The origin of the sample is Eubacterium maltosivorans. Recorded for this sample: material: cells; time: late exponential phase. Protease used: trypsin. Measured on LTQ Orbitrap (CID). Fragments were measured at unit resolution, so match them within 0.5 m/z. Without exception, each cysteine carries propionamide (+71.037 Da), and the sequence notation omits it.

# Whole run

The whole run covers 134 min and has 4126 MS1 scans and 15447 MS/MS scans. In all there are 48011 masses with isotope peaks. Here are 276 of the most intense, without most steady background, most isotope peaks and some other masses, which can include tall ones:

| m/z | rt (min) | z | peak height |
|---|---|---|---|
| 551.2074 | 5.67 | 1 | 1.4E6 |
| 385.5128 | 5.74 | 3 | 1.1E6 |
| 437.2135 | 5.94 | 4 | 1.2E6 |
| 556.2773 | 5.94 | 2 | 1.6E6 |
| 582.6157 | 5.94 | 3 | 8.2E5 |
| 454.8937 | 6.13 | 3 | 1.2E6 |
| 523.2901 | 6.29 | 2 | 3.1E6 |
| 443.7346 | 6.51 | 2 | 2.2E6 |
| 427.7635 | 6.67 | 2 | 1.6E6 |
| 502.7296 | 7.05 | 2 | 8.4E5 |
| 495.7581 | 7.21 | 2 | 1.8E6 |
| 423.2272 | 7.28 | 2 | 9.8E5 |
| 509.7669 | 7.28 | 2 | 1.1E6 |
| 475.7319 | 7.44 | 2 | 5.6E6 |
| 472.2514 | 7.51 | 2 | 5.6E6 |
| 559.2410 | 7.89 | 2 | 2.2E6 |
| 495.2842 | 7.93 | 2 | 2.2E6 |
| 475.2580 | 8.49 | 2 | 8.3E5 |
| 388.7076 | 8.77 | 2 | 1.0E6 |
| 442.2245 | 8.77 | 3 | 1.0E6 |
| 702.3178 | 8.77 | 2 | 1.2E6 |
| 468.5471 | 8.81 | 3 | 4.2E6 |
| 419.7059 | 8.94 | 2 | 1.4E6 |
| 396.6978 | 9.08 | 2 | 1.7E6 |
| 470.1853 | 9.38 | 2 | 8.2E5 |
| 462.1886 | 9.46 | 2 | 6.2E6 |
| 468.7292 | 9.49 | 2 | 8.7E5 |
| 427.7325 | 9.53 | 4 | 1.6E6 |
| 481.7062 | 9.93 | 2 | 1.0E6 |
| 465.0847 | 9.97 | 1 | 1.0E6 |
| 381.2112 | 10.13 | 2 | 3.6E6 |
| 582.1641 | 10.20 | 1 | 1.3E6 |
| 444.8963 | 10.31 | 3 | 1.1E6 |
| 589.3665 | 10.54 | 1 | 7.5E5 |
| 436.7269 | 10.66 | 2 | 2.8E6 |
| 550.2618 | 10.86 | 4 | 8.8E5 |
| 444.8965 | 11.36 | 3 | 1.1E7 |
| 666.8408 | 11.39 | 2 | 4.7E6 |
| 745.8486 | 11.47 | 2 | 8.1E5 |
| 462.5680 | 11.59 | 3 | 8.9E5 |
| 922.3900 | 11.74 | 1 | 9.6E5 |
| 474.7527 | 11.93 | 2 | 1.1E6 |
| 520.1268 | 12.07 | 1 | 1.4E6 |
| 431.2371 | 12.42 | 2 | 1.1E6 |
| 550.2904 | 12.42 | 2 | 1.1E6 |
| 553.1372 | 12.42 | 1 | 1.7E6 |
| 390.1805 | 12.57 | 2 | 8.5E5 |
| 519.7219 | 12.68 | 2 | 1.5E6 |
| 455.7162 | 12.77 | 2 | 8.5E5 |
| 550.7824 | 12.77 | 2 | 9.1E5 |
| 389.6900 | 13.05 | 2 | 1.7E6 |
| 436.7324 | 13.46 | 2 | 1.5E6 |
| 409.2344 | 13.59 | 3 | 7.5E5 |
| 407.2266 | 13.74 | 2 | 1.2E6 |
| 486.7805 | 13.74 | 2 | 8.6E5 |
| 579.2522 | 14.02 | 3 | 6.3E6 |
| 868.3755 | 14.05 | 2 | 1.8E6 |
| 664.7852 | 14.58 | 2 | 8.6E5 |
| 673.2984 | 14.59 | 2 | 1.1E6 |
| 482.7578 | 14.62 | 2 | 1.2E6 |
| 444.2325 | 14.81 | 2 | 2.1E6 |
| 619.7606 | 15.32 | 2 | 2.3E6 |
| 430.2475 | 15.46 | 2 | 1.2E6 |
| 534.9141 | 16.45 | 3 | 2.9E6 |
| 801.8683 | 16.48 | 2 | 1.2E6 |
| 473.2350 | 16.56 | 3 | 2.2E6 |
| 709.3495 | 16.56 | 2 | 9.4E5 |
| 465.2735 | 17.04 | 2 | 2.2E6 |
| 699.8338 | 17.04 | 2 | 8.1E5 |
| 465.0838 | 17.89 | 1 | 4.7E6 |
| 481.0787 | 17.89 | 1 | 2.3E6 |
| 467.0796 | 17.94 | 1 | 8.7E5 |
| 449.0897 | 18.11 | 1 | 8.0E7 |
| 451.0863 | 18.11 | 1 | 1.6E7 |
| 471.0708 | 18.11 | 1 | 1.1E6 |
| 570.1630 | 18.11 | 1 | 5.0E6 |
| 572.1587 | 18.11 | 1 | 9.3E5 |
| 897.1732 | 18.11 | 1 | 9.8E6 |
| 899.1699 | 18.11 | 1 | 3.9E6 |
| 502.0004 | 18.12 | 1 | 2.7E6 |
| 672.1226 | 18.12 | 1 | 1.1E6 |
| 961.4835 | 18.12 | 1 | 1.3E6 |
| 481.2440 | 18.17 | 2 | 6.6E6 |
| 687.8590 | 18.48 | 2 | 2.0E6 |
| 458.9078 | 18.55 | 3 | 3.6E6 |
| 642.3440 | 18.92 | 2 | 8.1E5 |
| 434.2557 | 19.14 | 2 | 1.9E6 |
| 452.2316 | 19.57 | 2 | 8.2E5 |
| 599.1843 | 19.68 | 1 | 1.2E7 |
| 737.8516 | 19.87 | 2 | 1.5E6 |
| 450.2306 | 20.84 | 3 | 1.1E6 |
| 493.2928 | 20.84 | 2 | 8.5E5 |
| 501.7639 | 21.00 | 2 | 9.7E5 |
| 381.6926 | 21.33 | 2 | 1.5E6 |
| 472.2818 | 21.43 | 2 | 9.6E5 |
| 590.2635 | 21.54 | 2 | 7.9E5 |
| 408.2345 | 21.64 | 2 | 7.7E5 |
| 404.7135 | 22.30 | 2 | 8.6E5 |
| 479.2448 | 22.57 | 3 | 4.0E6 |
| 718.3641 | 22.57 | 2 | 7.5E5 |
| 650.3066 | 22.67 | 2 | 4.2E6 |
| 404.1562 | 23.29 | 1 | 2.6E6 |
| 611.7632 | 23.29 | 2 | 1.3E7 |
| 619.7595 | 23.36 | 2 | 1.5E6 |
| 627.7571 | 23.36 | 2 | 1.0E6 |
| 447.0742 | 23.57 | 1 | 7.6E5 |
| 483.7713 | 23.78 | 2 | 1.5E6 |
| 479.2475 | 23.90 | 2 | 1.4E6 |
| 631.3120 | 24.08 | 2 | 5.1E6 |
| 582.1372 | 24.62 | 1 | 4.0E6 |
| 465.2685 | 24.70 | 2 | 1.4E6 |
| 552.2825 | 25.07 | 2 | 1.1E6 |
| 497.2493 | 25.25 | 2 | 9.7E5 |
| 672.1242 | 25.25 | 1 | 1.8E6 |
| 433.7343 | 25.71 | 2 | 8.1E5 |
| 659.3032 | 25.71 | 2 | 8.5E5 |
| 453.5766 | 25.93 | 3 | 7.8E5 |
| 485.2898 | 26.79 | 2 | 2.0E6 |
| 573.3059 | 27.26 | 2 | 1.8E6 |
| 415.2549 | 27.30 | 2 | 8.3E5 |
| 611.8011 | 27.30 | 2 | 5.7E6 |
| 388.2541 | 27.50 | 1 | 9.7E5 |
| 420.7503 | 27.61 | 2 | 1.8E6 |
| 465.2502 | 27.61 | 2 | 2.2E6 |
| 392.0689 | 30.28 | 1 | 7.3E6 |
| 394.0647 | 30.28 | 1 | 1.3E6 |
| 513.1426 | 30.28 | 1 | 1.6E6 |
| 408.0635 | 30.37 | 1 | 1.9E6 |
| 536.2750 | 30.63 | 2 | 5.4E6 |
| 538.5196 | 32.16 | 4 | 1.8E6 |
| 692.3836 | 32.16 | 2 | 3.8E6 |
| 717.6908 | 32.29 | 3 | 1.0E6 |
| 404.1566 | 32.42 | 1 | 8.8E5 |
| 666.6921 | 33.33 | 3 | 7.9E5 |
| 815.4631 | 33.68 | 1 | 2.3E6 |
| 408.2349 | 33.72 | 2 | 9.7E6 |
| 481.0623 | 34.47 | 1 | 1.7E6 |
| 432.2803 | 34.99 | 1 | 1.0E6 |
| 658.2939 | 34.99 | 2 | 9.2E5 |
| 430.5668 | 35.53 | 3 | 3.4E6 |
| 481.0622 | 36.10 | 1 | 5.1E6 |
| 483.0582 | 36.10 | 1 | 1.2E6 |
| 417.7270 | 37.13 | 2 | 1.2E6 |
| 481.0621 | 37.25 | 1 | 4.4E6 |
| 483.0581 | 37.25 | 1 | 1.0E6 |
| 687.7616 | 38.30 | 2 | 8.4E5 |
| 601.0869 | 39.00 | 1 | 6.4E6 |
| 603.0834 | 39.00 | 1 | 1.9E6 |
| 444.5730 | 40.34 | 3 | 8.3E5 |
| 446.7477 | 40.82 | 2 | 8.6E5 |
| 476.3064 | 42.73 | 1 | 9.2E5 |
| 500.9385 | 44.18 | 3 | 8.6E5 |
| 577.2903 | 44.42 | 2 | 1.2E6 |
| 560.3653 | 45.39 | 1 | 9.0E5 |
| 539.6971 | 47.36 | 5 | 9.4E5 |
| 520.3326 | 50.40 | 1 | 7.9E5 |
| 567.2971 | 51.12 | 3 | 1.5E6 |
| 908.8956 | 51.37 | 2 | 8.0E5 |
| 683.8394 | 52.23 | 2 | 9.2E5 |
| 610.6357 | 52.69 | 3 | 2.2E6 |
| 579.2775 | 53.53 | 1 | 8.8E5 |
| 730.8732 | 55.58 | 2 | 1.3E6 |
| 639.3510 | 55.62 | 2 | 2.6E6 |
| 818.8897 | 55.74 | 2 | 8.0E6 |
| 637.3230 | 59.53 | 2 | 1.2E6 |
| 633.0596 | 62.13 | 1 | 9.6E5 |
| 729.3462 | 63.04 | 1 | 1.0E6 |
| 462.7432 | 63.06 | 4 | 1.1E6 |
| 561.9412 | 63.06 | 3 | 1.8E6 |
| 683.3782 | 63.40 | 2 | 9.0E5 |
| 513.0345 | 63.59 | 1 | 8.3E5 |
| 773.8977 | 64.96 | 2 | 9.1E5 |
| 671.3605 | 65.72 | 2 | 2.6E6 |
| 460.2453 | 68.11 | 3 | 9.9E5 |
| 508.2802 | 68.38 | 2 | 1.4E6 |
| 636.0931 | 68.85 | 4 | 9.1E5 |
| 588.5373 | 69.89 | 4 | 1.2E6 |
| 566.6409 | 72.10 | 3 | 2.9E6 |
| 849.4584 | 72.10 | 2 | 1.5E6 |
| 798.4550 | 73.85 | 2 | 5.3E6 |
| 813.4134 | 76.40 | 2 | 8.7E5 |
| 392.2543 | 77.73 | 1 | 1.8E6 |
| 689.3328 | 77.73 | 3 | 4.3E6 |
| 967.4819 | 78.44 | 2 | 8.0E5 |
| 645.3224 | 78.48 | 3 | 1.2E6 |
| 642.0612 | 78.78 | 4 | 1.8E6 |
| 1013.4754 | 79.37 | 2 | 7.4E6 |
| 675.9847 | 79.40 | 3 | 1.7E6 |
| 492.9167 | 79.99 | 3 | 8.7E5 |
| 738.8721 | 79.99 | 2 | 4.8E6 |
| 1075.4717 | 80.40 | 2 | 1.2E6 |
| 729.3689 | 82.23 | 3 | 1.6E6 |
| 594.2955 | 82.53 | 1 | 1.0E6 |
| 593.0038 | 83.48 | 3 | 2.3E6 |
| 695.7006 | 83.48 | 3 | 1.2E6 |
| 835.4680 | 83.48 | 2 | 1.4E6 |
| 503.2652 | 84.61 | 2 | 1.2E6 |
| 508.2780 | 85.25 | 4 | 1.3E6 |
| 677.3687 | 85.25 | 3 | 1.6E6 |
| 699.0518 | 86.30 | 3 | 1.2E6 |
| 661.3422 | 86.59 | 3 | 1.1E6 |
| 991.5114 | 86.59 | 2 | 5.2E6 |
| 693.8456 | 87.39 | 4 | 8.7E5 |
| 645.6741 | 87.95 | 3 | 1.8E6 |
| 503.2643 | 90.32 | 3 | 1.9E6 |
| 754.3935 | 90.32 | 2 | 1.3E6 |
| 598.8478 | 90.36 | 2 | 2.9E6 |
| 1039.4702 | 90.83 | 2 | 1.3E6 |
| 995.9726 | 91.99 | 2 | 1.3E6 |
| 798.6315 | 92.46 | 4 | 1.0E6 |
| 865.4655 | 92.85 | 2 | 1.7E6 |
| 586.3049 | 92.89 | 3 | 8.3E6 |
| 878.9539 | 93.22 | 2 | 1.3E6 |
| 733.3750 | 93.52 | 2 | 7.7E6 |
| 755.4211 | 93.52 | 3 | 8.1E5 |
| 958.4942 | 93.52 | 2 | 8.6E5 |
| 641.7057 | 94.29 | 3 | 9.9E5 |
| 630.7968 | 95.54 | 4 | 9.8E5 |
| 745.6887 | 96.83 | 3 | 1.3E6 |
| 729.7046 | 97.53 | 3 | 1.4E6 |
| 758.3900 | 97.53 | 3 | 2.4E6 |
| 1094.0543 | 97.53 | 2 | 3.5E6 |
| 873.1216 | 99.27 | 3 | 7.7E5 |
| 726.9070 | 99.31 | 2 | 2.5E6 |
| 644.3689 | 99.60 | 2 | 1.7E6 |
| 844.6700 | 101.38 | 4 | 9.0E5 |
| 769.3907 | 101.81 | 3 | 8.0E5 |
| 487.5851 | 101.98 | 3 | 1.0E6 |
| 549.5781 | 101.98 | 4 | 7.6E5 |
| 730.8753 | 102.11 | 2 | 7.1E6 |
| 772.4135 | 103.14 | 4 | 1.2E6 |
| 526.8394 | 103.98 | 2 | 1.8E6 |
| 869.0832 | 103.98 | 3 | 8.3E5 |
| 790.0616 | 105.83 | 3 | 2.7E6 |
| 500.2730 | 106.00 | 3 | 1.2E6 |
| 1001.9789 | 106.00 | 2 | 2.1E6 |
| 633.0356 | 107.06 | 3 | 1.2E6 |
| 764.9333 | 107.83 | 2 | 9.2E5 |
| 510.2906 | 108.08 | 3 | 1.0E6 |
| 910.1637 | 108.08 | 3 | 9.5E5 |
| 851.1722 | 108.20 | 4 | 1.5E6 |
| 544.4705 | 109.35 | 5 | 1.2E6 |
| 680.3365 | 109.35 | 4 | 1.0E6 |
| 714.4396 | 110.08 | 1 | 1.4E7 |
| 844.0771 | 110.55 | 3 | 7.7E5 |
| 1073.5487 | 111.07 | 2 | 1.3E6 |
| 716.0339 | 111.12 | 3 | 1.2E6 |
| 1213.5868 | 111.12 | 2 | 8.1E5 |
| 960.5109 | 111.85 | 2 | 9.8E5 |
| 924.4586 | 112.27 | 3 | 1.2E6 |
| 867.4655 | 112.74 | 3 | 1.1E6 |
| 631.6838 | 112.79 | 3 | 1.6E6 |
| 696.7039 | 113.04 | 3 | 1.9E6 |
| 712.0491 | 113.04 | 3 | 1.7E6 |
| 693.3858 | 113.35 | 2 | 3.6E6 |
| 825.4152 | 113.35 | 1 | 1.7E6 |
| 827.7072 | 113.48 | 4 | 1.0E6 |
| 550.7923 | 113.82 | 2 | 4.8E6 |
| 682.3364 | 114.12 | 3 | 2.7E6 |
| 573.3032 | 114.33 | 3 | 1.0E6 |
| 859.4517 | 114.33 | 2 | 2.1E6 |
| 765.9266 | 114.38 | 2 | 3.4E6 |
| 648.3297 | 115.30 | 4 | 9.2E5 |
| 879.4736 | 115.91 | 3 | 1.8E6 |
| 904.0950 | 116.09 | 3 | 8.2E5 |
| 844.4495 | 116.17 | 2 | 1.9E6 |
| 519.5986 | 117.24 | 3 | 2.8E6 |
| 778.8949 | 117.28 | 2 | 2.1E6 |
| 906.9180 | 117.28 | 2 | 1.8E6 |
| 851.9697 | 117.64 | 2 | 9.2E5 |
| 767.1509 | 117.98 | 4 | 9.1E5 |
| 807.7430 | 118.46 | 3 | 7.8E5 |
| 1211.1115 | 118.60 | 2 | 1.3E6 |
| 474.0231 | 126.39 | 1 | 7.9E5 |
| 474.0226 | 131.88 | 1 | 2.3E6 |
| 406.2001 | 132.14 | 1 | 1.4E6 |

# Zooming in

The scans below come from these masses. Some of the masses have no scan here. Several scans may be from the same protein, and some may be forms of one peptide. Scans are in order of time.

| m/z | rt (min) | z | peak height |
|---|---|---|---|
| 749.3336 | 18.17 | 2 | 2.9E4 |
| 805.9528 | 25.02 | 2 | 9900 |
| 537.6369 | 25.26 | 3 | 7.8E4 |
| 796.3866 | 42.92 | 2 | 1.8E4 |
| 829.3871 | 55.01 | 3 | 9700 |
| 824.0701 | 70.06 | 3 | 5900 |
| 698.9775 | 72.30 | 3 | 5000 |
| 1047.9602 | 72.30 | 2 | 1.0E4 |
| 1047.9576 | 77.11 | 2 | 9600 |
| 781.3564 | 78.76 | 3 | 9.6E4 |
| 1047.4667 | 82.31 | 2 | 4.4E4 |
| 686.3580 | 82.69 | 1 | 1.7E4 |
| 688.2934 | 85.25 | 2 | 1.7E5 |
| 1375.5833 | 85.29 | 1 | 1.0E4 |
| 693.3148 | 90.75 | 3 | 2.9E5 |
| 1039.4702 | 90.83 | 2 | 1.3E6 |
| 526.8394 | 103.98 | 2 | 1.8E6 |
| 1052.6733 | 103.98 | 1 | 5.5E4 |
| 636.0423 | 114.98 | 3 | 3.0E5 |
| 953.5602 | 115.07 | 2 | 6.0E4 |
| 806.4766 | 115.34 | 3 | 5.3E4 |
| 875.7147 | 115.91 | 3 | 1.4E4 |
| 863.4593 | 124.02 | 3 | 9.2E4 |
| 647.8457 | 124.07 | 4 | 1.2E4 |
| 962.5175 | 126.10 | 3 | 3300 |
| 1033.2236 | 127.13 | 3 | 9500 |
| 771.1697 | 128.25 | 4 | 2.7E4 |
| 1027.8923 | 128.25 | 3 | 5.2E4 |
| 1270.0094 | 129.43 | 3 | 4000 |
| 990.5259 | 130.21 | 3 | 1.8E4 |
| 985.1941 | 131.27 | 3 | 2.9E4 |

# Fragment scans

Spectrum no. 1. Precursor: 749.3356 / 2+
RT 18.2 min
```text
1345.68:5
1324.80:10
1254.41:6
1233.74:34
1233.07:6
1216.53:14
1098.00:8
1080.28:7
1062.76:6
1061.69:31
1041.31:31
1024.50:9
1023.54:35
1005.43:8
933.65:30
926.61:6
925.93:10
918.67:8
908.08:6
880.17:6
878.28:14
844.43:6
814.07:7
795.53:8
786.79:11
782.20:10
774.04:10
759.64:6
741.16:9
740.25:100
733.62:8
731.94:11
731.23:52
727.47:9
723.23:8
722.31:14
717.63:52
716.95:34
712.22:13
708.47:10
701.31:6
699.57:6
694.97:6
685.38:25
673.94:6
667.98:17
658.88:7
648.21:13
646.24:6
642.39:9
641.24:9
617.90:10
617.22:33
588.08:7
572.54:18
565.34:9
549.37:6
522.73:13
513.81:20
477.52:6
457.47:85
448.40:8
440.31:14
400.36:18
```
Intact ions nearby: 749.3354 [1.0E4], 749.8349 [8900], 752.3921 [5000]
Labelled peaks:
ion	m/z
y3 +PQR	400.36
y4 +G	457.47
y5 +D	572.54
y6 +L	685.38
y7 +T	786.79
y8 +M(ox)	933.65
y9 +Q	1061.69
y11 +GD	1233.74
y11^2+	617.22
y12^2+ +T	667.98
b5	565.34
b6 +M(ox)	712.22
b8 +TL	926.61
y4-NH3	440.31
b7-H2O	795.53
b9-H2O	1023.54
parent-H2O^2+	740.25
b9-H2O iso1	1024.50
y9 iso1	1062.76
Peptide call: YTGDQM(ox)TLDGPQR
Estimated confidence: confident, 99%
From: Glyceraldehyde-3-phosphate dehydrogenase (gap, A0A4P9CD46)

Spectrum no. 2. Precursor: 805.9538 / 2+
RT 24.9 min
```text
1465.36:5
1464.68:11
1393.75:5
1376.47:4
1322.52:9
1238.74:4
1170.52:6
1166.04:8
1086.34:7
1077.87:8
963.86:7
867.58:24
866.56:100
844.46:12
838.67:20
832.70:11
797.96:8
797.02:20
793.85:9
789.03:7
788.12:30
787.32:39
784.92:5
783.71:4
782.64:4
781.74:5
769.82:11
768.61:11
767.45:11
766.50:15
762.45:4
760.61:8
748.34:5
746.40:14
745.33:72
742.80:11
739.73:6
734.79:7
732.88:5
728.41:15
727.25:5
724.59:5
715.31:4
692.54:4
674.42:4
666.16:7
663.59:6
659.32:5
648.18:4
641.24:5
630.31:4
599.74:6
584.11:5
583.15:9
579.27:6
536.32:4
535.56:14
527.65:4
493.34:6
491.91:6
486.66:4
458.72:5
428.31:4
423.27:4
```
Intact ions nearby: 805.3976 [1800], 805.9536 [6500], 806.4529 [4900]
Labelled peaks:
ion	m/z
y8	745.33
y9 +V	844.46
y15^2+	692.54
b9	866.56
b15	1393.75
b16 +A	1464.68
y7-H2O	630.31
y8-NH3	728.41
b5-H2O	423.27
parent-H2O^2+	797.02
y8 iso1	746.40
b9 iso1	867.58
Peptide call: ARAAAVNIVPNSTGAAK
Estimated confidence: confident, 99%
From: Glyceraldehyde-3-phosphate dehydrogenase (gap, A0A4P9CD46)

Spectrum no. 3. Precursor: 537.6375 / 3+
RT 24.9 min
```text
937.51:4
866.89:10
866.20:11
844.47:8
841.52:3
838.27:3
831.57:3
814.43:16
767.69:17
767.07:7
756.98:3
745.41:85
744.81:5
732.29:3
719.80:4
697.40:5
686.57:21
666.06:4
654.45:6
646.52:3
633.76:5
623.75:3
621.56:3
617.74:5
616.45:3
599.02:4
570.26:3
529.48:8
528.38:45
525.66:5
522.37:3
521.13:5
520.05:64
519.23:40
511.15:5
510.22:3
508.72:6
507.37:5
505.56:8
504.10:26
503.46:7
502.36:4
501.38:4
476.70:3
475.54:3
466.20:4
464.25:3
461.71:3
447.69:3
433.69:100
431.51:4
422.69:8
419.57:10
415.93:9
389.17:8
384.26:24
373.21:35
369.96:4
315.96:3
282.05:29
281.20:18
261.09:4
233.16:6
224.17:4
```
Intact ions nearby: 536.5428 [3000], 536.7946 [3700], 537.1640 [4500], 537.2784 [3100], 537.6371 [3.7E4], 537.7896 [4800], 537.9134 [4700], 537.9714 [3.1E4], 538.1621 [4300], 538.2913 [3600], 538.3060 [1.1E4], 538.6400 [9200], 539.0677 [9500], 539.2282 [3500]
Labelled peaks:
ion	m/z
y8	745.41
y8^2+	373.21
y9 +V	844.47
y13^2+	621.56
b7	654.45
b8 +I	767.69
b8^2+	384.26
b9^2+ +V	433.69
b3-H2O	281.20
b3-NH3	282.05
Peptide call: ARAAAVNIVPNSTGAAK
Estimated confidence: fairly confident, 90%
From: Glyceraldehyde-3-phosphate dehydrogenase (gap, A0A4P9CD46)

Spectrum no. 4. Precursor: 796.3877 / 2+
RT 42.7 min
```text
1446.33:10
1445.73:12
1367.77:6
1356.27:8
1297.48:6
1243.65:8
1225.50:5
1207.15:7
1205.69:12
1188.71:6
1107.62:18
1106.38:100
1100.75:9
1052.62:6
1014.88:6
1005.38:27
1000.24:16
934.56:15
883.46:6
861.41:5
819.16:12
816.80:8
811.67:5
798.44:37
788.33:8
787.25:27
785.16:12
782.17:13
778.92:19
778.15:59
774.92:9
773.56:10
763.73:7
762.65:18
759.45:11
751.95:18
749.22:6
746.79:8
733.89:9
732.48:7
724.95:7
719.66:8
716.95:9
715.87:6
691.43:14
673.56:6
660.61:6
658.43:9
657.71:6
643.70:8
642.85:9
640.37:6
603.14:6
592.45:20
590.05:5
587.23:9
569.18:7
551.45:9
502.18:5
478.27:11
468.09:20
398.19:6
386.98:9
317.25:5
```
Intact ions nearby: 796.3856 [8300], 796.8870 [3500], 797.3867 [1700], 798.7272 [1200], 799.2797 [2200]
Labelled peaks:
ion	m/z
y4	478.27
y5 +N	592.45
y6 +V	691.43
y8 +DQ	934.56
y9 +A	1005.38
y10 +T	1106.38
y11 +V	1205.69
b6	587.23
b7 +A	658.43
b8 +D	773.56
b12	1243.65
b14 +AM	1445.73
y11-NH3	1188.71
b6-H2O	569.18
b7-H2O	640.37
b9-H2O	883.46
b12-H2O	1225.50
y8^2+ or b5-H2O	468.09
parent-H2O^2+	787.25
Peptide call: VEGTVTADQVNEAMK
Estimated confidence: confident, 99%
From: Glyceraldehyde-3-phosphate dehydrogenase (gap, A0A4P9CD46)

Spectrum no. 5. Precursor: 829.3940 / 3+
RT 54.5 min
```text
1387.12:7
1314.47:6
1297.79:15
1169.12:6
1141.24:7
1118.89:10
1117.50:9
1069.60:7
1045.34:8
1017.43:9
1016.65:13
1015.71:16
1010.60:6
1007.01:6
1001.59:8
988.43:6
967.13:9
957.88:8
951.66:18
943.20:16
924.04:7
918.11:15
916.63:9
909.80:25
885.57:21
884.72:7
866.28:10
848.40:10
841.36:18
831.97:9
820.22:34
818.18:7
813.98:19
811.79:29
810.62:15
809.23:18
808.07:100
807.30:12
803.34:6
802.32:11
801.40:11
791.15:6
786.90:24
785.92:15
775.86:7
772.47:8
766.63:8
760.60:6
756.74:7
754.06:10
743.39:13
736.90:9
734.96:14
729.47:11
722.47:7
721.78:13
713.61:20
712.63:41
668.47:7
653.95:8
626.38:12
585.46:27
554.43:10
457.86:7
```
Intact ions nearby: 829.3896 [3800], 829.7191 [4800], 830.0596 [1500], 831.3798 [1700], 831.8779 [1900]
Labelled peaks:
ion	m/z
y5	585.46
y8^2+ +TLD	457.86
y17^2+	967.13
y19^3+ +TT	712.63
y21^3+ +YM	810.62
b14^2+	786.90
b17^2+ +TLD	951.66
b7-H2O	772.47
Peptide call: GYMTTVHAYTGDQM(ox)TLDGPQRK
Estimated confidence: tentative, 60%
Competing matches: GYM(ox)TTVHAYTGDQMTLDGPQRK [doubtful, 15%]
Same sequence; the site is what is uncertain.
From: Glyceraldehyde-3-phosphate dehydrogenase (gap, A0A4P9CD46), if the peptide is right

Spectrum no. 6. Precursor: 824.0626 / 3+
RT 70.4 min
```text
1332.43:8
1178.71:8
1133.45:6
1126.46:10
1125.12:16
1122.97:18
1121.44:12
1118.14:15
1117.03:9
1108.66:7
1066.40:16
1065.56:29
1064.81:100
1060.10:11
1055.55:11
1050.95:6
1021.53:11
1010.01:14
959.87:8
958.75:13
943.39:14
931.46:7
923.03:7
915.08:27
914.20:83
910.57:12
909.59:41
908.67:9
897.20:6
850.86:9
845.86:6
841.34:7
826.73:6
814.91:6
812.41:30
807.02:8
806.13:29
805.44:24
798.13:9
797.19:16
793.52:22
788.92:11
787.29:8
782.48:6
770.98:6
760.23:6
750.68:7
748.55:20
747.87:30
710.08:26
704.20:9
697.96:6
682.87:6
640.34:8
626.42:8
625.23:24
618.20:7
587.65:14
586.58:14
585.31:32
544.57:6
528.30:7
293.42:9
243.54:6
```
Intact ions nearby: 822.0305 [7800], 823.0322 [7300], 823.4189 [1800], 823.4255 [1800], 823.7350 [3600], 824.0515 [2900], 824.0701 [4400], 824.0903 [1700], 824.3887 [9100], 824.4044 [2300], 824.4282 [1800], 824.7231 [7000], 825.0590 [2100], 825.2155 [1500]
Labelled peaks:
ion	m/z
y4	528.30
y5 +G	585.31
y8 +TLD	914.20
y14^2+	805.44
y16^2+ +HA	909.59
y17^2+ +V	958.75
y19^2+ +TT	1060.10
y20^3+ +M	750.68
b17^2+	943.39
y8-NH3	897.20
y19-H2O^2+	1050.95
b12-H2O^2+	640.34
b13-H2O^2+	704.20
b10 or y20^2+	1125.12
y8 iso1	915.08
Peptide call: GYMTTVHAYTGDQMTLDGPQRK
Estimated confidence: fairly confident, 90%
From: Glyceraldehyde-3-phosphate dehydrogenase (gap, A0A4P9CD46)

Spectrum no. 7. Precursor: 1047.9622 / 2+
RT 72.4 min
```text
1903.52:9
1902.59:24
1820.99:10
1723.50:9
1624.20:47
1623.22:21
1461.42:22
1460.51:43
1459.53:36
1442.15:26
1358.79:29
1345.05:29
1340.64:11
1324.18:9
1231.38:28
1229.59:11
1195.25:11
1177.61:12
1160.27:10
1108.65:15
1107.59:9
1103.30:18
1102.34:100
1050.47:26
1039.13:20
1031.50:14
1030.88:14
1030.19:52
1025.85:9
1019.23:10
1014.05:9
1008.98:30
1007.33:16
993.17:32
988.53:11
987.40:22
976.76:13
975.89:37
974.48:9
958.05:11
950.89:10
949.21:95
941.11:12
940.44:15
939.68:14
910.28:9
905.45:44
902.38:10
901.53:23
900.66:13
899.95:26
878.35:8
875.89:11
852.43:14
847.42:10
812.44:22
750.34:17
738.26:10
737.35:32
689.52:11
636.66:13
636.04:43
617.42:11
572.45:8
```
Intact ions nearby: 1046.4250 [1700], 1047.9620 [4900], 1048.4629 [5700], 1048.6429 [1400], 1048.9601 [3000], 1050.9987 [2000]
Labelled peaks:
ion	m/z
y5	636.04
y6 +T	737.35
y8 +SY	987.40
y9 +N(deam)	1102.34
y10 +E	1231.38
y12 +DN	1460.51
y13^2+ +Y	812.44
y14^2+ +W	905.45
y15^2+ +S	949.21
b6	750.34
b8 +NE	993.17
b10 +N(deam)S	1195.25
b12 +YT	1459.53
b7-NH3	847.42
b16-H2O	1902.59
parent-H2O^2+	1039.13
y6 iso1	738.26
y8 iso1	988.53
y9 iso1	1103.30
y12 iso1	1461.42
b16-H2O iso1	1903.52
Peptide call: VVSWYDNEN(deam)SYTSQM(ox)VR
Estimated confidence: fairly confident, 95%
From: Glyceraldehyde-3-phosphate dehydrogenase (gap, A0A4P9CD46)

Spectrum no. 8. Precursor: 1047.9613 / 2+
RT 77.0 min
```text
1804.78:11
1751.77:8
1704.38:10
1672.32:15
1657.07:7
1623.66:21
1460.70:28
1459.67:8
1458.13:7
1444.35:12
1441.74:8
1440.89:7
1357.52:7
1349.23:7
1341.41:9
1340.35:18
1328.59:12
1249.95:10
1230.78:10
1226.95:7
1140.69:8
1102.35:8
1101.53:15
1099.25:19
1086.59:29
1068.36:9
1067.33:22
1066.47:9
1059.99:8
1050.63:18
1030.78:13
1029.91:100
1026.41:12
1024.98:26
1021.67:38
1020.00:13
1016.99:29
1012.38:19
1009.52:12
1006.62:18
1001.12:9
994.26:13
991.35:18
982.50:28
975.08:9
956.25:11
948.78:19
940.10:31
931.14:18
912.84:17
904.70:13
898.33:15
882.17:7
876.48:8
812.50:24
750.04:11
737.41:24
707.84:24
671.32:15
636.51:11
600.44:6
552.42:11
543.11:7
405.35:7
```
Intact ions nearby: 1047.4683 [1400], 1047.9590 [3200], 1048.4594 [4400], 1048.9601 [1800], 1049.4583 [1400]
The same precursor as scan 7, but 5 min later. A modification may sit on another residue here, which would move the fragments between the two sites. The peaks in common include that scan's b12, y5, y6, y12 and y13^2+.
Labelled peaks:
ion	m/z
y5	636.51
y6 +T	737.41
y9 +NSY	1101.53
y10 +E	1230.78
y12 +DN(deam)	1460.70
y13 +Y	1623.66
y13^2+	812.50
b8	994.26
b12	1459.67
y11-NH3	1328.59
y15-H2O^2+	940.10
b12-H2O	1441.74
b15-NH3	1804.78
y9 iso1	1102.35
Peptide call: VVSWYDN(deam)ENSYTSQM(ox)VR
Estimated confidence: fairly confident, 90%
From: Glyceraldehyde-3-phosphate dehydrogenase (gap, A0A4P9CD46)

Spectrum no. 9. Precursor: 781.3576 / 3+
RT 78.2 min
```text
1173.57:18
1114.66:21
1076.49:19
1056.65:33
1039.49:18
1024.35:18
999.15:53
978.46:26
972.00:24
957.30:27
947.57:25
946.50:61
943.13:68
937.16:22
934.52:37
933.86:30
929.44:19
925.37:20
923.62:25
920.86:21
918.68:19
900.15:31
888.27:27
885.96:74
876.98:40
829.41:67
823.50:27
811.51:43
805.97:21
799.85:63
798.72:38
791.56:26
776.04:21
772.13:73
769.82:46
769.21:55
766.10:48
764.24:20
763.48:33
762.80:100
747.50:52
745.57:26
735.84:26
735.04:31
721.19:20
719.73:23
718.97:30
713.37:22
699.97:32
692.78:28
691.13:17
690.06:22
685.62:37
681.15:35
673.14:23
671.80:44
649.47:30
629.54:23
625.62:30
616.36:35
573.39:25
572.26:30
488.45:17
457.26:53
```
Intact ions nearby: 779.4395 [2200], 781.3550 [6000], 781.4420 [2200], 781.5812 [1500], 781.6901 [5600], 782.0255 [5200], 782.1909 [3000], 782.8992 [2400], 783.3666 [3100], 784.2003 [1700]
Labelled peaks:
ion	m/z
y4	457.26
y5 +D	572.26
b9	1024.35
b12^2+ +TGD	649.47
b13^2+ +Q	713.37
b15^2+ +MT	829.41
b16^2+ +L	885.96
b18^2+ +DG	972.00
Peptide call: GYMTTVHAYTGDQMTLDGPQR
Estimated confidence: fairly confident, 90%
From: Glyceraldehyde-3-phosphate dehydrogenase (gap, A0A4P9CD46)

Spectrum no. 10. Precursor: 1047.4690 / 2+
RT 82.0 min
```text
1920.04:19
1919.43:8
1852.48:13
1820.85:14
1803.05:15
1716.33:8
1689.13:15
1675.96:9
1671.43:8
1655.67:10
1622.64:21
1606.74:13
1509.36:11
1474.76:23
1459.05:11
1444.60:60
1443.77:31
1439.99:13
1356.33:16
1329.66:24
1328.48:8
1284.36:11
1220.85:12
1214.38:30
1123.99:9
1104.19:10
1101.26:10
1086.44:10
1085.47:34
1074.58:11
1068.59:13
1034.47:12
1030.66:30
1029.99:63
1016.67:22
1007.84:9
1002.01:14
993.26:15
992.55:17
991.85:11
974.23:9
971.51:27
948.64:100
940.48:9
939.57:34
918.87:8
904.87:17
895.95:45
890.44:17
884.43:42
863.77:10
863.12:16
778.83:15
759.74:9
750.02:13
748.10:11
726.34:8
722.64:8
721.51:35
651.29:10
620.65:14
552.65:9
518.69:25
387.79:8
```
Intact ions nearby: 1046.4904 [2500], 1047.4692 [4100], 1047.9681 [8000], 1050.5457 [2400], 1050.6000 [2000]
Labelled peaks:
ion	m/z
y5	620.65
y6 +T	721.51
y7 +Y	884.43
y8 +S	971.51
y9 +N	1085.47
y10 +E	1214.38
y11 +N	1328.48
y12 +D	1443.77
y13 +Y	1606.74
y14^2+ +W(ox)	904.87
y15^2+ +S	948.64
b5	651.29
b12	1474.76
b15 +SQM	1820.85
b16 +V	1920.04
y9-NH3	1068.59
y14-H2O^2+	895.95
y15-H2O^2+	939.57
b8-NH3	992.55
y9 iso1	1086.44
Peptide call: VVSW(ox)YDNENSYTSQMVR
Estimated confidence: confident, 99%
From: Glyceraldehyde-3-phosphate dehydrogenase (gap, A0A4P9CD46)

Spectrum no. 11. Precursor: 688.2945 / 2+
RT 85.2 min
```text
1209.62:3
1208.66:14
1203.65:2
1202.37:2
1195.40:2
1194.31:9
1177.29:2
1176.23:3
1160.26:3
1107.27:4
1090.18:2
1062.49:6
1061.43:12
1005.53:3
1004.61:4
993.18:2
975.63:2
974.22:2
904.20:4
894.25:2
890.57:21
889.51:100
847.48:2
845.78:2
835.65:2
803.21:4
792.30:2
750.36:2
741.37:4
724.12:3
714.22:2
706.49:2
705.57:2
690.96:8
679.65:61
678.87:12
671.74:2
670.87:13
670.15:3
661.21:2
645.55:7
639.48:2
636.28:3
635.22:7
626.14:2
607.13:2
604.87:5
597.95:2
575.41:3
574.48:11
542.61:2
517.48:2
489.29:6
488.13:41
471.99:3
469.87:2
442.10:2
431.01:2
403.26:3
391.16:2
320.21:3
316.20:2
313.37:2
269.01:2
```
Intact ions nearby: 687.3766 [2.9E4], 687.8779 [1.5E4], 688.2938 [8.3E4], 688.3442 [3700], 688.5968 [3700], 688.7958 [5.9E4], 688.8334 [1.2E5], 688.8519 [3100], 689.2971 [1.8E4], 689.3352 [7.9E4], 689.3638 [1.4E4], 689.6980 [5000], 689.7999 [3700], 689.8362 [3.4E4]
Labelled peaks:
ion	m/z
y7	904.20
b4	471.99
b5 +Y	635.22
b6 +D	750.36
b8 +NE	993.18
b9 +N	1107.27
b10 +S	1194.31
y6-NH3	724.12
y9-NH3	1160.26
parent-H2O^2+	679.65
b5 iso1	636.28
b10 iso1	1195.40
Peptide call: VVSWYDNENSY
Estimated confidence: confident, 99%
From: Glyceraldehyde-3-phosphate dehydrogenase (gap, A0A4P9CD46)

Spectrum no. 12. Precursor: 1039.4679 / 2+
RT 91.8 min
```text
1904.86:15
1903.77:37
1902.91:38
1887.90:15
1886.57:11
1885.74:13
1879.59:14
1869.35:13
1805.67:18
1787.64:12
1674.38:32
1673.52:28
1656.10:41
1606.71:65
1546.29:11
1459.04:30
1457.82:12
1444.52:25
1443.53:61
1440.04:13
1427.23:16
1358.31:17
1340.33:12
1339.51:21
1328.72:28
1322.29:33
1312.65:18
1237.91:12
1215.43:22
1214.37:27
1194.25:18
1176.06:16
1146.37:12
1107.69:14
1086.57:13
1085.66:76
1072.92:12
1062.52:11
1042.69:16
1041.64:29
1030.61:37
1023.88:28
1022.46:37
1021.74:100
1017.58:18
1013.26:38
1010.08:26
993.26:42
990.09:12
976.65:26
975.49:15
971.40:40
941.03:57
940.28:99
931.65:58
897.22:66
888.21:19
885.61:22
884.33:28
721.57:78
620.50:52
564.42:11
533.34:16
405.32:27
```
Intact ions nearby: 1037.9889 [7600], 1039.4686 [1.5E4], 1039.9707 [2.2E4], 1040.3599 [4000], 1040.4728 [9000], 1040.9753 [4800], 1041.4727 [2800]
Relative to scan 10, the neutral mass is about 16.00 Da lighter. Recurring here: that scan's y6, y7, y8, y9, y10, y11, y12 and y13. Shifted by that mass, divided by the ion's charge: that scan's y14^2+ to 897.22, y15^2+ to 940.28.
Labelled peaks:
ion	m/z
y3 +MVR	405.32
y4 +Q	533.34
y5 +S	620.50
y6 +T	721.57
y7 +Y	884.33
y8 +S	971.40
y9 +N	1085.66
y10 +E	1214.37
y11 +N	1328.72
y12 +D	1443.53
y13 +Y	1606.71
y14^2+ +W	897.22
y15 +S	1879.59
y15^2+	940.28
y16^2+ +V	990.09
b8	993.26
b10 +NS	1194.25
b14	1673.52
b8-H2O	975.49
b11-H2O	1339.51
b15-NH3	1787.64
b16-H2O	1885.74
parent-H2O^2+	1030.61
y9 iso1	1086.57
y10 iso1	1215.43
b11-H2O iso1	1340.33
y12 iso1	1444.52
b14 iso1	1674.38
b16-H2O iso1	1886.57
Peptide call: VVSWYDNENSYTSQMVR
Estimated confidence: confident, 99%
From: Glyceraldehyde-3-phosphate dehydrogenase (gap, A0A4P9CD46)

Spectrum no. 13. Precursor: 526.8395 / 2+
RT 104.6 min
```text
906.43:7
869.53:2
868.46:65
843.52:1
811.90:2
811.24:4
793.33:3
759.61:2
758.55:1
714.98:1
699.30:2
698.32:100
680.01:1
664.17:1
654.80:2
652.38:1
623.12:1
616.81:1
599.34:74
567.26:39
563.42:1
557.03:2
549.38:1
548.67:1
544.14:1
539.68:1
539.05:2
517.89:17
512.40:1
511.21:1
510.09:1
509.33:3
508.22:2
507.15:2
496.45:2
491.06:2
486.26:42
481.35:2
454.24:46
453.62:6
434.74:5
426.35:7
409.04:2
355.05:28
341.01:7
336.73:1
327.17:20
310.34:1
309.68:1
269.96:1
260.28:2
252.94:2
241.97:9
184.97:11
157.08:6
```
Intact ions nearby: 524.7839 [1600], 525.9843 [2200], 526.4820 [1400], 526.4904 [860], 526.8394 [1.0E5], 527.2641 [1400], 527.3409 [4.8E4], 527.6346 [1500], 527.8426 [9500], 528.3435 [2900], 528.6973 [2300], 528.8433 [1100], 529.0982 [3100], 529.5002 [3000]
Labelled peaks:
ion	m/z
y4	486.26
y5 +I	599.34
y6 +V	698.32
y8 +GL	868.46
y8^2+	434.74
b2 +AI	184.97
b3 +G	241.97
b4 +L	355.05
b5 +V	454.24
b6 +I	567.26
b8 +PE	793.33
b9 +L	906.43
a2	157.08
a4	327.17
parent-H2O^2+	517.89
y6 iso1	699.30
y8 iso1	869.53
Peptide call: AIGLVIPELK
Estimated confidence: confident, 99%
From: Glyceraldehyde-3-phosphate dehydrogenase (gap, A0A4P9CD46)

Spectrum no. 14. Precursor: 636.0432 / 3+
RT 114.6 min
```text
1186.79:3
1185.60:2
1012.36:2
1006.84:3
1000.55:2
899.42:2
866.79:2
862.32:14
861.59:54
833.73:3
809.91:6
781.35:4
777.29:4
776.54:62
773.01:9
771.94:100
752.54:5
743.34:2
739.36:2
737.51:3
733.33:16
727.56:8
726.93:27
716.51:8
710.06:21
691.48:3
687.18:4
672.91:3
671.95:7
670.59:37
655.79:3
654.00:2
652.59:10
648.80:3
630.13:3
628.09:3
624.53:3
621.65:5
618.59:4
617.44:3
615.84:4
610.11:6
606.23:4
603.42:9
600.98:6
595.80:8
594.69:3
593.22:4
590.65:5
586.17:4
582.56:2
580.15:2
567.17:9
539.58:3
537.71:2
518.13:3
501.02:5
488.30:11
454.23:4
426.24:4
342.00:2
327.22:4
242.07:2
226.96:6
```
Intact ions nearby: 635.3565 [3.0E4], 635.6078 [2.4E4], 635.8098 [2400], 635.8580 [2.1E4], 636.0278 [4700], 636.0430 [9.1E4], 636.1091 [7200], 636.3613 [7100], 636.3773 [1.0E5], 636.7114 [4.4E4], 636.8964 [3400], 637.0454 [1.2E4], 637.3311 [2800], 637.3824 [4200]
Relative to scan 13, the neutral mass is about 853.44 Da heavier. The peaks in common include that scan's b3 and b6. Shifted by that mass, divided by the ion's charge: scan 13's y8^2+ to 861.59 (y17^2+ here).
Labelled peaks:
ion	m/z
y5	488.30
y6 +D	603.42
y7 +L	716.51
y10 +KGV	1000.55
y10^2+	501.02
y13^2+ +PEL	670.59
y14^2+ +I	726.93
y15^2+ +V	776.54
y17^2+ +GL	861.59
b3 +AIG	242.07
b6 +LVI	567.17
b12^2+	595.80
b13^2+ +L	652.59
b14^2+ +D	710.06
b18^2+	866.79
Peptide call: AIGLVIPELKGVLDGGAQR
Estimated confidence: confident, 99%
From: Glyceraldehyde-3-phosphate dehydrogenase (gap, A0A4P9CD46)

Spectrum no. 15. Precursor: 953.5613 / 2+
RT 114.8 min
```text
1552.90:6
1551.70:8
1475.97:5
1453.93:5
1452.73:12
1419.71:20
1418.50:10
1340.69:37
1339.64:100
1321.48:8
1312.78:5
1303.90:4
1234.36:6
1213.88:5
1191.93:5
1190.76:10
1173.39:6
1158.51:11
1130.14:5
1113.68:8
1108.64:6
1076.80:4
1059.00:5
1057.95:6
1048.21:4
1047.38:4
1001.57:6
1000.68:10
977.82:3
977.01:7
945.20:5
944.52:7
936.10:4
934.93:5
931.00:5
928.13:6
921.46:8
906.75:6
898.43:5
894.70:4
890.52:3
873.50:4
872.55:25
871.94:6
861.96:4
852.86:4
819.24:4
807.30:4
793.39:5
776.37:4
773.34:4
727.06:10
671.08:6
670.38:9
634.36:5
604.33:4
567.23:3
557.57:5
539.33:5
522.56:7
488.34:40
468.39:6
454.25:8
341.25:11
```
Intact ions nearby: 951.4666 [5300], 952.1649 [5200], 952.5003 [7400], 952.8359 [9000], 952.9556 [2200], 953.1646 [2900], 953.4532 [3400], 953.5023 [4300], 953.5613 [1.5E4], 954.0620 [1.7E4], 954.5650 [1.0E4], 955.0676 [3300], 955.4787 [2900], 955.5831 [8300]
The same neutral mass as scan 14, in a different charge state and at about the same time. Recurring here: that scan's b6, y5, y10, y13^2+ and y14^2+.
Labelled peaks:
ion	m/z
y5	488.34
y9	872.55
y10 +K	1000.68
y11 +L	1113.68
y13 +PE	1339.64
y13^2+	670.38
y14 +I	1452.73
y14^2+	727.06
y15 +V	1551.70
b5	454.25
b6 +I	567.23
b8 +PE	793.39
b12	1190.76
b13 +L	1303.90
b15 +DG	1475.97
a6	539.33
parent-H2O^2+	944.52
y9 iso1	873.50
y10 iso1	1001.57
b12 iso1	1191.93
y13 iso1	1340.69
y14 iso1	1453.93
Peptide call: AIGLVIPELKGVLDGGAQR
Estimated confidence: confident, 99%
From: Glyceraldehyde-3-phosphate dehydrogenase (gap, A0A4P9CD46)

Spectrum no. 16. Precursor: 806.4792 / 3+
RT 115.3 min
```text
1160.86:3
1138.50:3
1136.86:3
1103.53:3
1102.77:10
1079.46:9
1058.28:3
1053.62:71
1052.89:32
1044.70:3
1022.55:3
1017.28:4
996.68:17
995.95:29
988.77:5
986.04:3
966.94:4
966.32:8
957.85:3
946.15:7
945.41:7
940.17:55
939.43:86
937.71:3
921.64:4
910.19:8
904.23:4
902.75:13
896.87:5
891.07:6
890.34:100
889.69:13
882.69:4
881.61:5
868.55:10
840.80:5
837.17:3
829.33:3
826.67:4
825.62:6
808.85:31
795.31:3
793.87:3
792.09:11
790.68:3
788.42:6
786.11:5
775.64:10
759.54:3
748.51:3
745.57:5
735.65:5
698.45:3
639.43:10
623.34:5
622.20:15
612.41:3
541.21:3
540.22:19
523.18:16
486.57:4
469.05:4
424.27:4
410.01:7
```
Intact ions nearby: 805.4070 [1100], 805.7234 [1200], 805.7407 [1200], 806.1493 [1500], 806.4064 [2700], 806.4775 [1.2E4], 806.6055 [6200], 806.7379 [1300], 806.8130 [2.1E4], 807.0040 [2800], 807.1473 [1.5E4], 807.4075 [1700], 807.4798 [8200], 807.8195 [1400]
Labelled peaks:
ion	m/z
y6	698.45
y8 +GL	868.55
y18^2+	890.34
y19^2+ +V	939.43
y20^2+ +I	995.95
y21^2+ +N	1053.62
y22^2+ +V	1102.77
b6	540.22
b7 +V	639.43
b20^2+	910.19
b23^2+ +IPE	1079.46
b17^2+ or y16-H2O^2+	775.64
b6 iso1	541.21
Peptide call: AAAVNIVPNSTGAAKAIGLVIPELK
Estimated confidence: confident, 99%
From: Glyceraldehyde-3-phosphate dehydrogenase (gap, A0A4P9CD46)

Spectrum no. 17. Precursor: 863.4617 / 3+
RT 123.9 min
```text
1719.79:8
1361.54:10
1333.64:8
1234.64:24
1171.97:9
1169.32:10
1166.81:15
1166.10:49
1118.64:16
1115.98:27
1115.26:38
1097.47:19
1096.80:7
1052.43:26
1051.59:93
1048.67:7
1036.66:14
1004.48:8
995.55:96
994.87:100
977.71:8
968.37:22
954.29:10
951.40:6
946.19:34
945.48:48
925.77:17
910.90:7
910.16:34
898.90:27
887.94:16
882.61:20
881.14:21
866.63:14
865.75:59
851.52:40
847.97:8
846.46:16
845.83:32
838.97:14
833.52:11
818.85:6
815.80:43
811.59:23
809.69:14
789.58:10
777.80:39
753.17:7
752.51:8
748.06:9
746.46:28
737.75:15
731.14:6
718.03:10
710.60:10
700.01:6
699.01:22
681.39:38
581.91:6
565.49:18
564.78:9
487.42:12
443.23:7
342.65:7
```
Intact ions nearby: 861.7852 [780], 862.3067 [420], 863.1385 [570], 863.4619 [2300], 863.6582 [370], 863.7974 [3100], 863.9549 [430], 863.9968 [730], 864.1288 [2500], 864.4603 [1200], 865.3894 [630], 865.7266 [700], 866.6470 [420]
Labelled peaks:
ion	m/z
y11	1234.64
y12 +V	1333.64
y13^2+ +T	718.03
y14^2+ +G	746.46
y16 +VE	1719.79
y17^2+ +V	910.16
y18^2+ +A	945.48
y19^2+ +V	994.87
y20^2+ +L	1051.59
y21^2+ +Q	1115.26
y22^2+ +T	1166.10
y22^3+	777.80
y23^3+ +L	815.80
b10	968.37
b11 +E	1097.47
b7-H2O	681.39
b8-NH3	753.17
b10-NH3	951.40
b19-H2O^2+	925.77
y16-H2O^2+ or b9-H2O	851.52
Peptide call: GSLTQLVAVVEGTVTADQVNEAMKK
Estimated confidence: confident, 99%
From: Glyceraldehyde-3-phosphate dehydrogenase (gap, A0A4P9CD46)

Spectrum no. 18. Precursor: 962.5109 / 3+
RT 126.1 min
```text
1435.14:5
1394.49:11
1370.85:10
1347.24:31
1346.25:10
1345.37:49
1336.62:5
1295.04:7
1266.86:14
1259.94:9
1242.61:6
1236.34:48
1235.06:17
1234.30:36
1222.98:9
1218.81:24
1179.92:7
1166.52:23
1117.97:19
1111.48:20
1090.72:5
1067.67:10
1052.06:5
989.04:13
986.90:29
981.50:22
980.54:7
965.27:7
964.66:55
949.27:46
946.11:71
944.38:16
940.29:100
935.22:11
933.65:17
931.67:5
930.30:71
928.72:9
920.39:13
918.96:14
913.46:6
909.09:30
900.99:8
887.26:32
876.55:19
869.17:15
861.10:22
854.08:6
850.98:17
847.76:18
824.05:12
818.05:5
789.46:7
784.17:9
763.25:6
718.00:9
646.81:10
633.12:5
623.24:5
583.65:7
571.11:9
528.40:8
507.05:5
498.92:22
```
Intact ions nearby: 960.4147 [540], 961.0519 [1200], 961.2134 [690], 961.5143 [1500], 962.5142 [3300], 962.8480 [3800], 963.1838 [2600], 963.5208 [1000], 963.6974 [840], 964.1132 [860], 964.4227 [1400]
Labelled peaks:
ion	m/z
y11	1234.30
y23^2+	1222.98
y26^2+ +TGS	1345.37
b8	784.17
b10^2+ +LV	498.92
b11 +A	1067.67
b12 +V	1166.52
b14 +VE	1394.49
y17-H2O^2+	900.99
Peptide call: VPTGSLTQLVAVVEGTVTADQVNEAMKK
Estimated confidence: tentative, 45%
From: Glyceraldehyde-3-phosphate dehydrogenase (gap, A0A4P9CD46), if the peptide is right

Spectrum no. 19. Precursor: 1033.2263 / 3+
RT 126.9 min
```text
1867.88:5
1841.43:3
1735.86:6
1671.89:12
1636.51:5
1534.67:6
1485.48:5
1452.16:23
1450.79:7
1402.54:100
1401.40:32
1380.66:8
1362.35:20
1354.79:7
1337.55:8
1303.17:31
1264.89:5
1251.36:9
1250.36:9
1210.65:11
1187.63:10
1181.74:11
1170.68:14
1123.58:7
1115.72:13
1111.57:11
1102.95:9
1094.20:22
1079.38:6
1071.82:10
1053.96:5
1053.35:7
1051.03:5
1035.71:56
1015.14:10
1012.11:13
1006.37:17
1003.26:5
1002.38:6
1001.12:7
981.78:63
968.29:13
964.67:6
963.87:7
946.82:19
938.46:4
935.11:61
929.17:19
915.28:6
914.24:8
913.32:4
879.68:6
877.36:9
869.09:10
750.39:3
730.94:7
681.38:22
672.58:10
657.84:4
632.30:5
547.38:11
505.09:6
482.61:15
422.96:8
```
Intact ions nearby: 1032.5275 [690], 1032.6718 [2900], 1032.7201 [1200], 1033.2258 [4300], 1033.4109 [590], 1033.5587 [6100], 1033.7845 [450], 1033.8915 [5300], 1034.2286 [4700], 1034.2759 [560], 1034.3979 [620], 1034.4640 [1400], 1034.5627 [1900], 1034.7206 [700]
Labelled peaks:
ion	m/z
y8^2+	482.61
y11 +TAD	1250.36
y13 +TV	1450.79
y16 +VEG	1735.86
y27^2+	1401.40
y27^3+	935.11
y28^3+ +V	968.29
b11^2+	547.38
b24^2+	1181.74
b26^2+ or y25^2+	1303.17
Peptide call: VPVPTGSLTQLVAVVEGTVTADQVNEAM(ox)KK
Estimated confidence: fairly confident, 90%
From: Glyceraldehyde-3-phosphate dehydrogenase (gap, A0A4P9CD46)

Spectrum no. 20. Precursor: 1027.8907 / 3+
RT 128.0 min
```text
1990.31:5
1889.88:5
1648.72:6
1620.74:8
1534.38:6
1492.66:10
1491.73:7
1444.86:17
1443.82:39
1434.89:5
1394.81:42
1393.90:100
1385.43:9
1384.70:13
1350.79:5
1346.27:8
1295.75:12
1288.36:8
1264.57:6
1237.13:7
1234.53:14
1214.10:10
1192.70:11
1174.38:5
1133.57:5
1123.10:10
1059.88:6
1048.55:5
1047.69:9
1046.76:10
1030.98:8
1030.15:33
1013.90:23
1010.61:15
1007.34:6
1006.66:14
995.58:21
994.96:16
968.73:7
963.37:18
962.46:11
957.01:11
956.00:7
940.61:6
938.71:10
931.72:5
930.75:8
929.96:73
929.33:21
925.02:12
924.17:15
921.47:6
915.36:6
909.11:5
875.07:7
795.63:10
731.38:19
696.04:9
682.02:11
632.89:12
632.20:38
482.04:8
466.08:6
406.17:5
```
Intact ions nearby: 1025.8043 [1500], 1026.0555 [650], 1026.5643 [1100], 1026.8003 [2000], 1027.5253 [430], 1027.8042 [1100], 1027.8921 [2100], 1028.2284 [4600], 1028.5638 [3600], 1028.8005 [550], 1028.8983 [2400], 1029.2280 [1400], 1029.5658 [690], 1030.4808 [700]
Against scan 19, this peptide measures about 16.01 Da lighter. Shifted by that mass, divided by the ion's charge: that scan's y11 to 1234.53, y27^2+ to 1393.90, y27^3+ to 929.96.
Labelled peaks:
ion	m/z
y3 +MKK	406.17
y10	1133.57
y11 +T	1234.53
y15	1620.74
y18 +AVV	1889.88
y27^2+	1393.90
y27^3+	929.96
b12	1192.70
b14^2+ +AV	682.02
b15^2+ +V	731.38
b18^2+ +EGT	875.07
b21^2+ +VTA	1010.61
y27-H2O^2+	1384.70
b10-NH3	963.37
b23-H2O^2+	1123.10
b10-H2O or y28^3+	962.46
y19^2+ or y29^3+	994.96
y23-NH3^2+ or y23-H2O^2+	1214.10
Peptide call: VPVPTGSLTQLVAVVEGTVTADQVNEAMKK
Estimated confidence: fairly confident, 90%
From: Glyceraldehyde-3-phosphate dehydrogenase (gap, A0A4P9CD46)

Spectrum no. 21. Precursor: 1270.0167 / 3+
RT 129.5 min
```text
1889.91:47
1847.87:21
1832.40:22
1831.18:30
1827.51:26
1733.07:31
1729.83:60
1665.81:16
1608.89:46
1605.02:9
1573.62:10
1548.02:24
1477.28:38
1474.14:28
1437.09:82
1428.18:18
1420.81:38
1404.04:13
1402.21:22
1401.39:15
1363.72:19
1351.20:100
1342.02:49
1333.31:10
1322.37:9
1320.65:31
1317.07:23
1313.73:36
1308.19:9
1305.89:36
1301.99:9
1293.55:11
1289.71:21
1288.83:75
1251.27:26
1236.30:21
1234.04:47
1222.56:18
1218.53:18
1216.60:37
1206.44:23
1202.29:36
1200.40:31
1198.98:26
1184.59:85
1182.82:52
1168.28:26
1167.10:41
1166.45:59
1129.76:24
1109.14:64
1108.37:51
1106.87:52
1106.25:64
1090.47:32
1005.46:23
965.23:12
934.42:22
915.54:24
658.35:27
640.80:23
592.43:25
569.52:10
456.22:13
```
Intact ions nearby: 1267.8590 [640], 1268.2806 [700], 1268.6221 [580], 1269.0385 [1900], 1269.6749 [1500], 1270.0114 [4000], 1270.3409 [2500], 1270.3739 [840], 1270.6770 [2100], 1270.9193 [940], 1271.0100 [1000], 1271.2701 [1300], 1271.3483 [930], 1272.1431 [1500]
Labelled peaks:
ion	m/z
y5	592.43
y8 +DQV	934.42
y9 +A	1005.46
y10 +T	1106.25
y13 +GTV	1363.72
y23^2+	1202.29
y29^2+	1477.28
b17	1605.02
b25^2+	1222.56
b26^2+ +G	1251.27
b27^2+ +T	1301.99
b28^2+ +V	1351.20
b29^2+ +T	1402.21
b30^2+ +A	1437.09
b34^2+	1665.81
b35^2+ +E	1729.83
b37^2+ +AM	1831.18
y15-H2O	1573.62
b20-H2O^2+	965.23
y28^2+ or b30-H2O^2+	1428.18
Peptide call: GVLDGGAQRVPVPTGSLTQLVAVVEGTVTADQVNEAMK selected as M+1
Estimated confidence: fairly confident, 85%
From: Glyceraldehyde-3-phosphate dehydrogenase (gap, A0A4P9CD46)

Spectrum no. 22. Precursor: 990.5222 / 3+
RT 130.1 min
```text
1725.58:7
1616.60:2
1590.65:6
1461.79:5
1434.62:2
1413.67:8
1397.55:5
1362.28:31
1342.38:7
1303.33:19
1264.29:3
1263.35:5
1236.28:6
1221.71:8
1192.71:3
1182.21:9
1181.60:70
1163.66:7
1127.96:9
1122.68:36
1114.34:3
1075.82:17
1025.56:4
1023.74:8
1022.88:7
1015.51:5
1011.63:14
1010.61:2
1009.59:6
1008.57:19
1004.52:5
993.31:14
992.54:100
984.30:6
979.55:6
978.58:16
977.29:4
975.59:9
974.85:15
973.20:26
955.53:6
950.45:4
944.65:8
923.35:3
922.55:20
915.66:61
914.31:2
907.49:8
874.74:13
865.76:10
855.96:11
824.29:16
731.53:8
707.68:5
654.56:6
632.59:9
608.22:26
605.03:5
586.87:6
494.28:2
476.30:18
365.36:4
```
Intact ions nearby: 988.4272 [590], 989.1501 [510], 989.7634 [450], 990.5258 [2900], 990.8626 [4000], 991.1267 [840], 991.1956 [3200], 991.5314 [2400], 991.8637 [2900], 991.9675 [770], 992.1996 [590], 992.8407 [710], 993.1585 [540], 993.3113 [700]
Relative to scan 20, this peptide measures about 112.11 Da lighter. Shared peaks include scan 20's b12 and b15^2+. Shifted by that mass: that scan's y11 to 1122.68 (y10 here).
Labelled peaks:
ion	m/z
y5	608.22
y8 +DQV	950.45
y10 +TA	1122.68
y11 +V	1221.71
b12	1192.71
b13^2+ +A	632.59
b15 +VV	1461.79
b15^2+	731.53
b17^2+ +EG	824.29
b20^2+ +TVT	974.85
b24^2+	1181.60
b26^2+ +NE	1303.33
y9-NH3	1004.52
b19-H2O^2+	915.66
b5-H2O or y4-H2O	476.30
Peptide call: VPVPTGSLTQLVAVVEGTVTADQVNEAM(ox)K
Estimated confidence: fairly confident, 90%
From: Glyceraldehyde-3-phosphate dehydrogenase (gap, A0A4P9CD46)

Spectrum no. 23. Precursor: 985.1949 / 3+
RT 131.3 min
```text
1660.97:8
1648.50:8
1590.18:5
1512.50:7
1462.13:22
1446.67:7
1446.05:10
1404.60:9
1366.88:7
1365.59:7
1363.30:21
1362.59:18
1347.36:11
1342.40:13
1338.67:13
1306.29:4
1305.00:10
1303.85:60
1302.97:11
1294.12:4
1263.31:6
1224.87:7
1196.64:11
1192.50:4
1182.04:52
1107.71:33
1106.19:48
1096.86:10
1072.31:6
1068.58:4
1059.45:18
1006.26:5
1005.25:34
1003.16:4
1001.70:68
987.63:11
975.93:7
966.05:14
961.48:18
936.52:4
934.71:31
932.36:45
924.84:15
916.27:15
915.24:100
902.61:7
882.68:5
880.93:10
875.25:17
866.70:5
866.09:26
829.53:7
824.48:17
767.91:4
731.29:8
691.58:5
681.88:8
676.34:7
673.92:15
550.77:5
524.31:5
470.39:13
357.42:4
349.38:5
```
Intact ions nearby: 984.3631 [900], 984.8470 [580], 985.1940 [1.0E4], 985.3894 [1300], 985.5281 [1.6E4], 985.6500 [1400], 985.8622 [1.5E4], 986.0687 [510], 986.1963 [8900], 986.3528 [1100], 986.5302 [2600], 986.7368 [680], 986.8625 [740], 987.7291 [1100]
Against scan 22, this peptide measures about 15.98 Da lighter. Shared peaks include that scan's b12, b15^2+, b17^2+, b24^2+ and b26^2+.
Labelled peaks:
ion	m/z
y9	1005.25
y10 +T	1106.19
y12 +TV	1306.29
y13 +G	1363.30
y19^2+	987.63
b12	1192.50
b14 +AV	1362.59
b14^2+	681.88
b15^2+ +V	731.29
b17^2+ +EG	824.48
b18^2+ +T	875.25
b19^2+ +V	924.84
b24^2+	1182.04
b26^2+ +NE	1302.97
b27^2+ +A	1338.67
b28^2+ +M	1404.60
b18-H2O^2+	866.09
b19-H2O^2+	915.24
b20-H2O^2+	966.05
b21-H2O^2+	1001.70
b26-H2O^2+	1294.12
y9 iso1	1006.26
Peptide call: VPVPTGSLTQLVAVVEGTVTADQVNEAMK
Estimated confidence: fairly confident, 90%
From: Glyceraldehyde-3-phosphate dehydrogenase (gap, A0A4P9CD46)

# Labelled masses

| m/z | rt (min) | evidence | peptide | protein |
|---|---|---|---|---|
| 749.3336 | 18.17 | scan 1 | YTGDQM(ox)TLDGPQR | gap |
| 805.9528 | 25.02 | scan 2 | ARAAAVNIVPNSTGAAK | gap |
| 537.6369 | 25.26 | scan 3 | ARAAAVNIVPNSTGAAK | gap |
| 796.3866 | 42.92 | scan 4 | VEGTVTADQVNEAMK | gap |
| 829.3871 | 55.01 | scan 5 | GYMTTVHAYTGDQM(ox)TLDGPQRK (uncertain) | gap, if the peptide is right |
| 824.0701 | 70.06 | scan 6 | GYMTTVHAYTGDQMTLDGPQRK | gap |
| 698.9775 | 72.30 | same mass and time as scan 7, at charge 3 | VVSWYDNEN(deam)SYTSQM(ox)VR | gap |
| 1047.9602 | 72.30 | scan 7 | VVSWYDNEN(deam)SYTSQM(ox)VR | gap |
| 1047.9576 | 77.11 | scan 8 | VVSWYDN(deam)ENSYTSQM(ox)VR | gap |
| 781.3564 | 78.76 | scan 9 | GYMTTVHAYTGDQMTLDGPQR | gap |
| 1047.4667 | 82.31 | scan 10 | VVSW(ox)YDNENSYTSQMVR | gap |
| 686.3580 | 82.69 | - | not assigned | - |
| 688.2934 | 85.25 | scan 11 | VVSWYDNENSY | gap |
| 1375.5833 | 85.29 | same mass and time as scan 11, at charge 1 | VVSWYDNENSY | gap |
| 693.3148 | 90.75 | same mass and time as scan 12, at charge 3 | VVSWYDNENSYTSQMVR | gap |
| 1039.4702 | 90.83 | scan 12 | VVSWYDNENSYTSQMVR | gap |
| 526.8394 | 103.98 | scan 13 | AIGLVIPELK | gap |
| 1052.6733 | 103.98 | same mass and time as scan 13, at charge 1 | AIGLVIPELK | gap |
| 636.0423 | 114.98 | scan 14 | AIGLVIPELKGVLDGGAQR | gap |
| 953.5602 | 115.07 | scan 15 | AIGLVIPELKGVLDGGAQR | gap |
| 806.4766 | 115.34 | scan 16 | AAAVNIVPNSTGAAKAIGLVIPELK | gap |
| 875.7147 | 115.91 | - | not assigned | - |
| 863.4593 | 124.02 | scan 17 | GSLTQLVAVVEGTVTADQVNEAMKK | gap |
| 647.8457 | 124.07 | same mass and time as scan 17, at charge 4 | GSLTQLVAVVEGTVTADQVNEAMKK | gap |
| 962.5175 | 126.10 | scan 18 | VPTGSLTQLVAVVEGTVTADQVNEAMKK (only a guess) | gap, if the peptide is right |
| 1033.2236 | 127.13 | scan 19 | VPVPTGSLTQLVAVVEGTVTADQVNEAM(ox)KK | gap |
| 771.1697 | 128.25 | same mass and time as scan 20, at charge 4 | VPVPTGSLTQLVAVVEGTVTADQVNEAMKK | gap |
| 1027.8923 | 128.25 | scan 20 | VPVPTGSLTQLVAVVEGTVTADQVNEAMKK | gap |
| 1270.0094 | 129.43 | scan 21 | GVLDGGAQRVPVPTGSLTQLVAVVEGTVTADQVNEAMK selected as M+1 | gap |
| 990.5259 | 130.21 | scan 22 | VPVPTGSLTQLVAVVEGTVTADQVNEAM(ox)K | gap |
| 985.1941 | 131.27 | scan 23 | VPVPTGSLTQLVAVVEGTVTADQVNEAMK | gap |

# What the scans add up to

- Scans 1, 2, 3, 4, 6, 7, 8, 9, 10, 11, 12, 13, 14, 15, 16, 17, 19, 20, 21, 22 and 23: 14 peptides of Glyceraldehyde-3-phosphate dehydrogenase (gap, A0A4P9CD46). These scans cover residues 174-195, 201-266 and 312-328 of its 337 residues. Scans 5 and 18 may belong here too.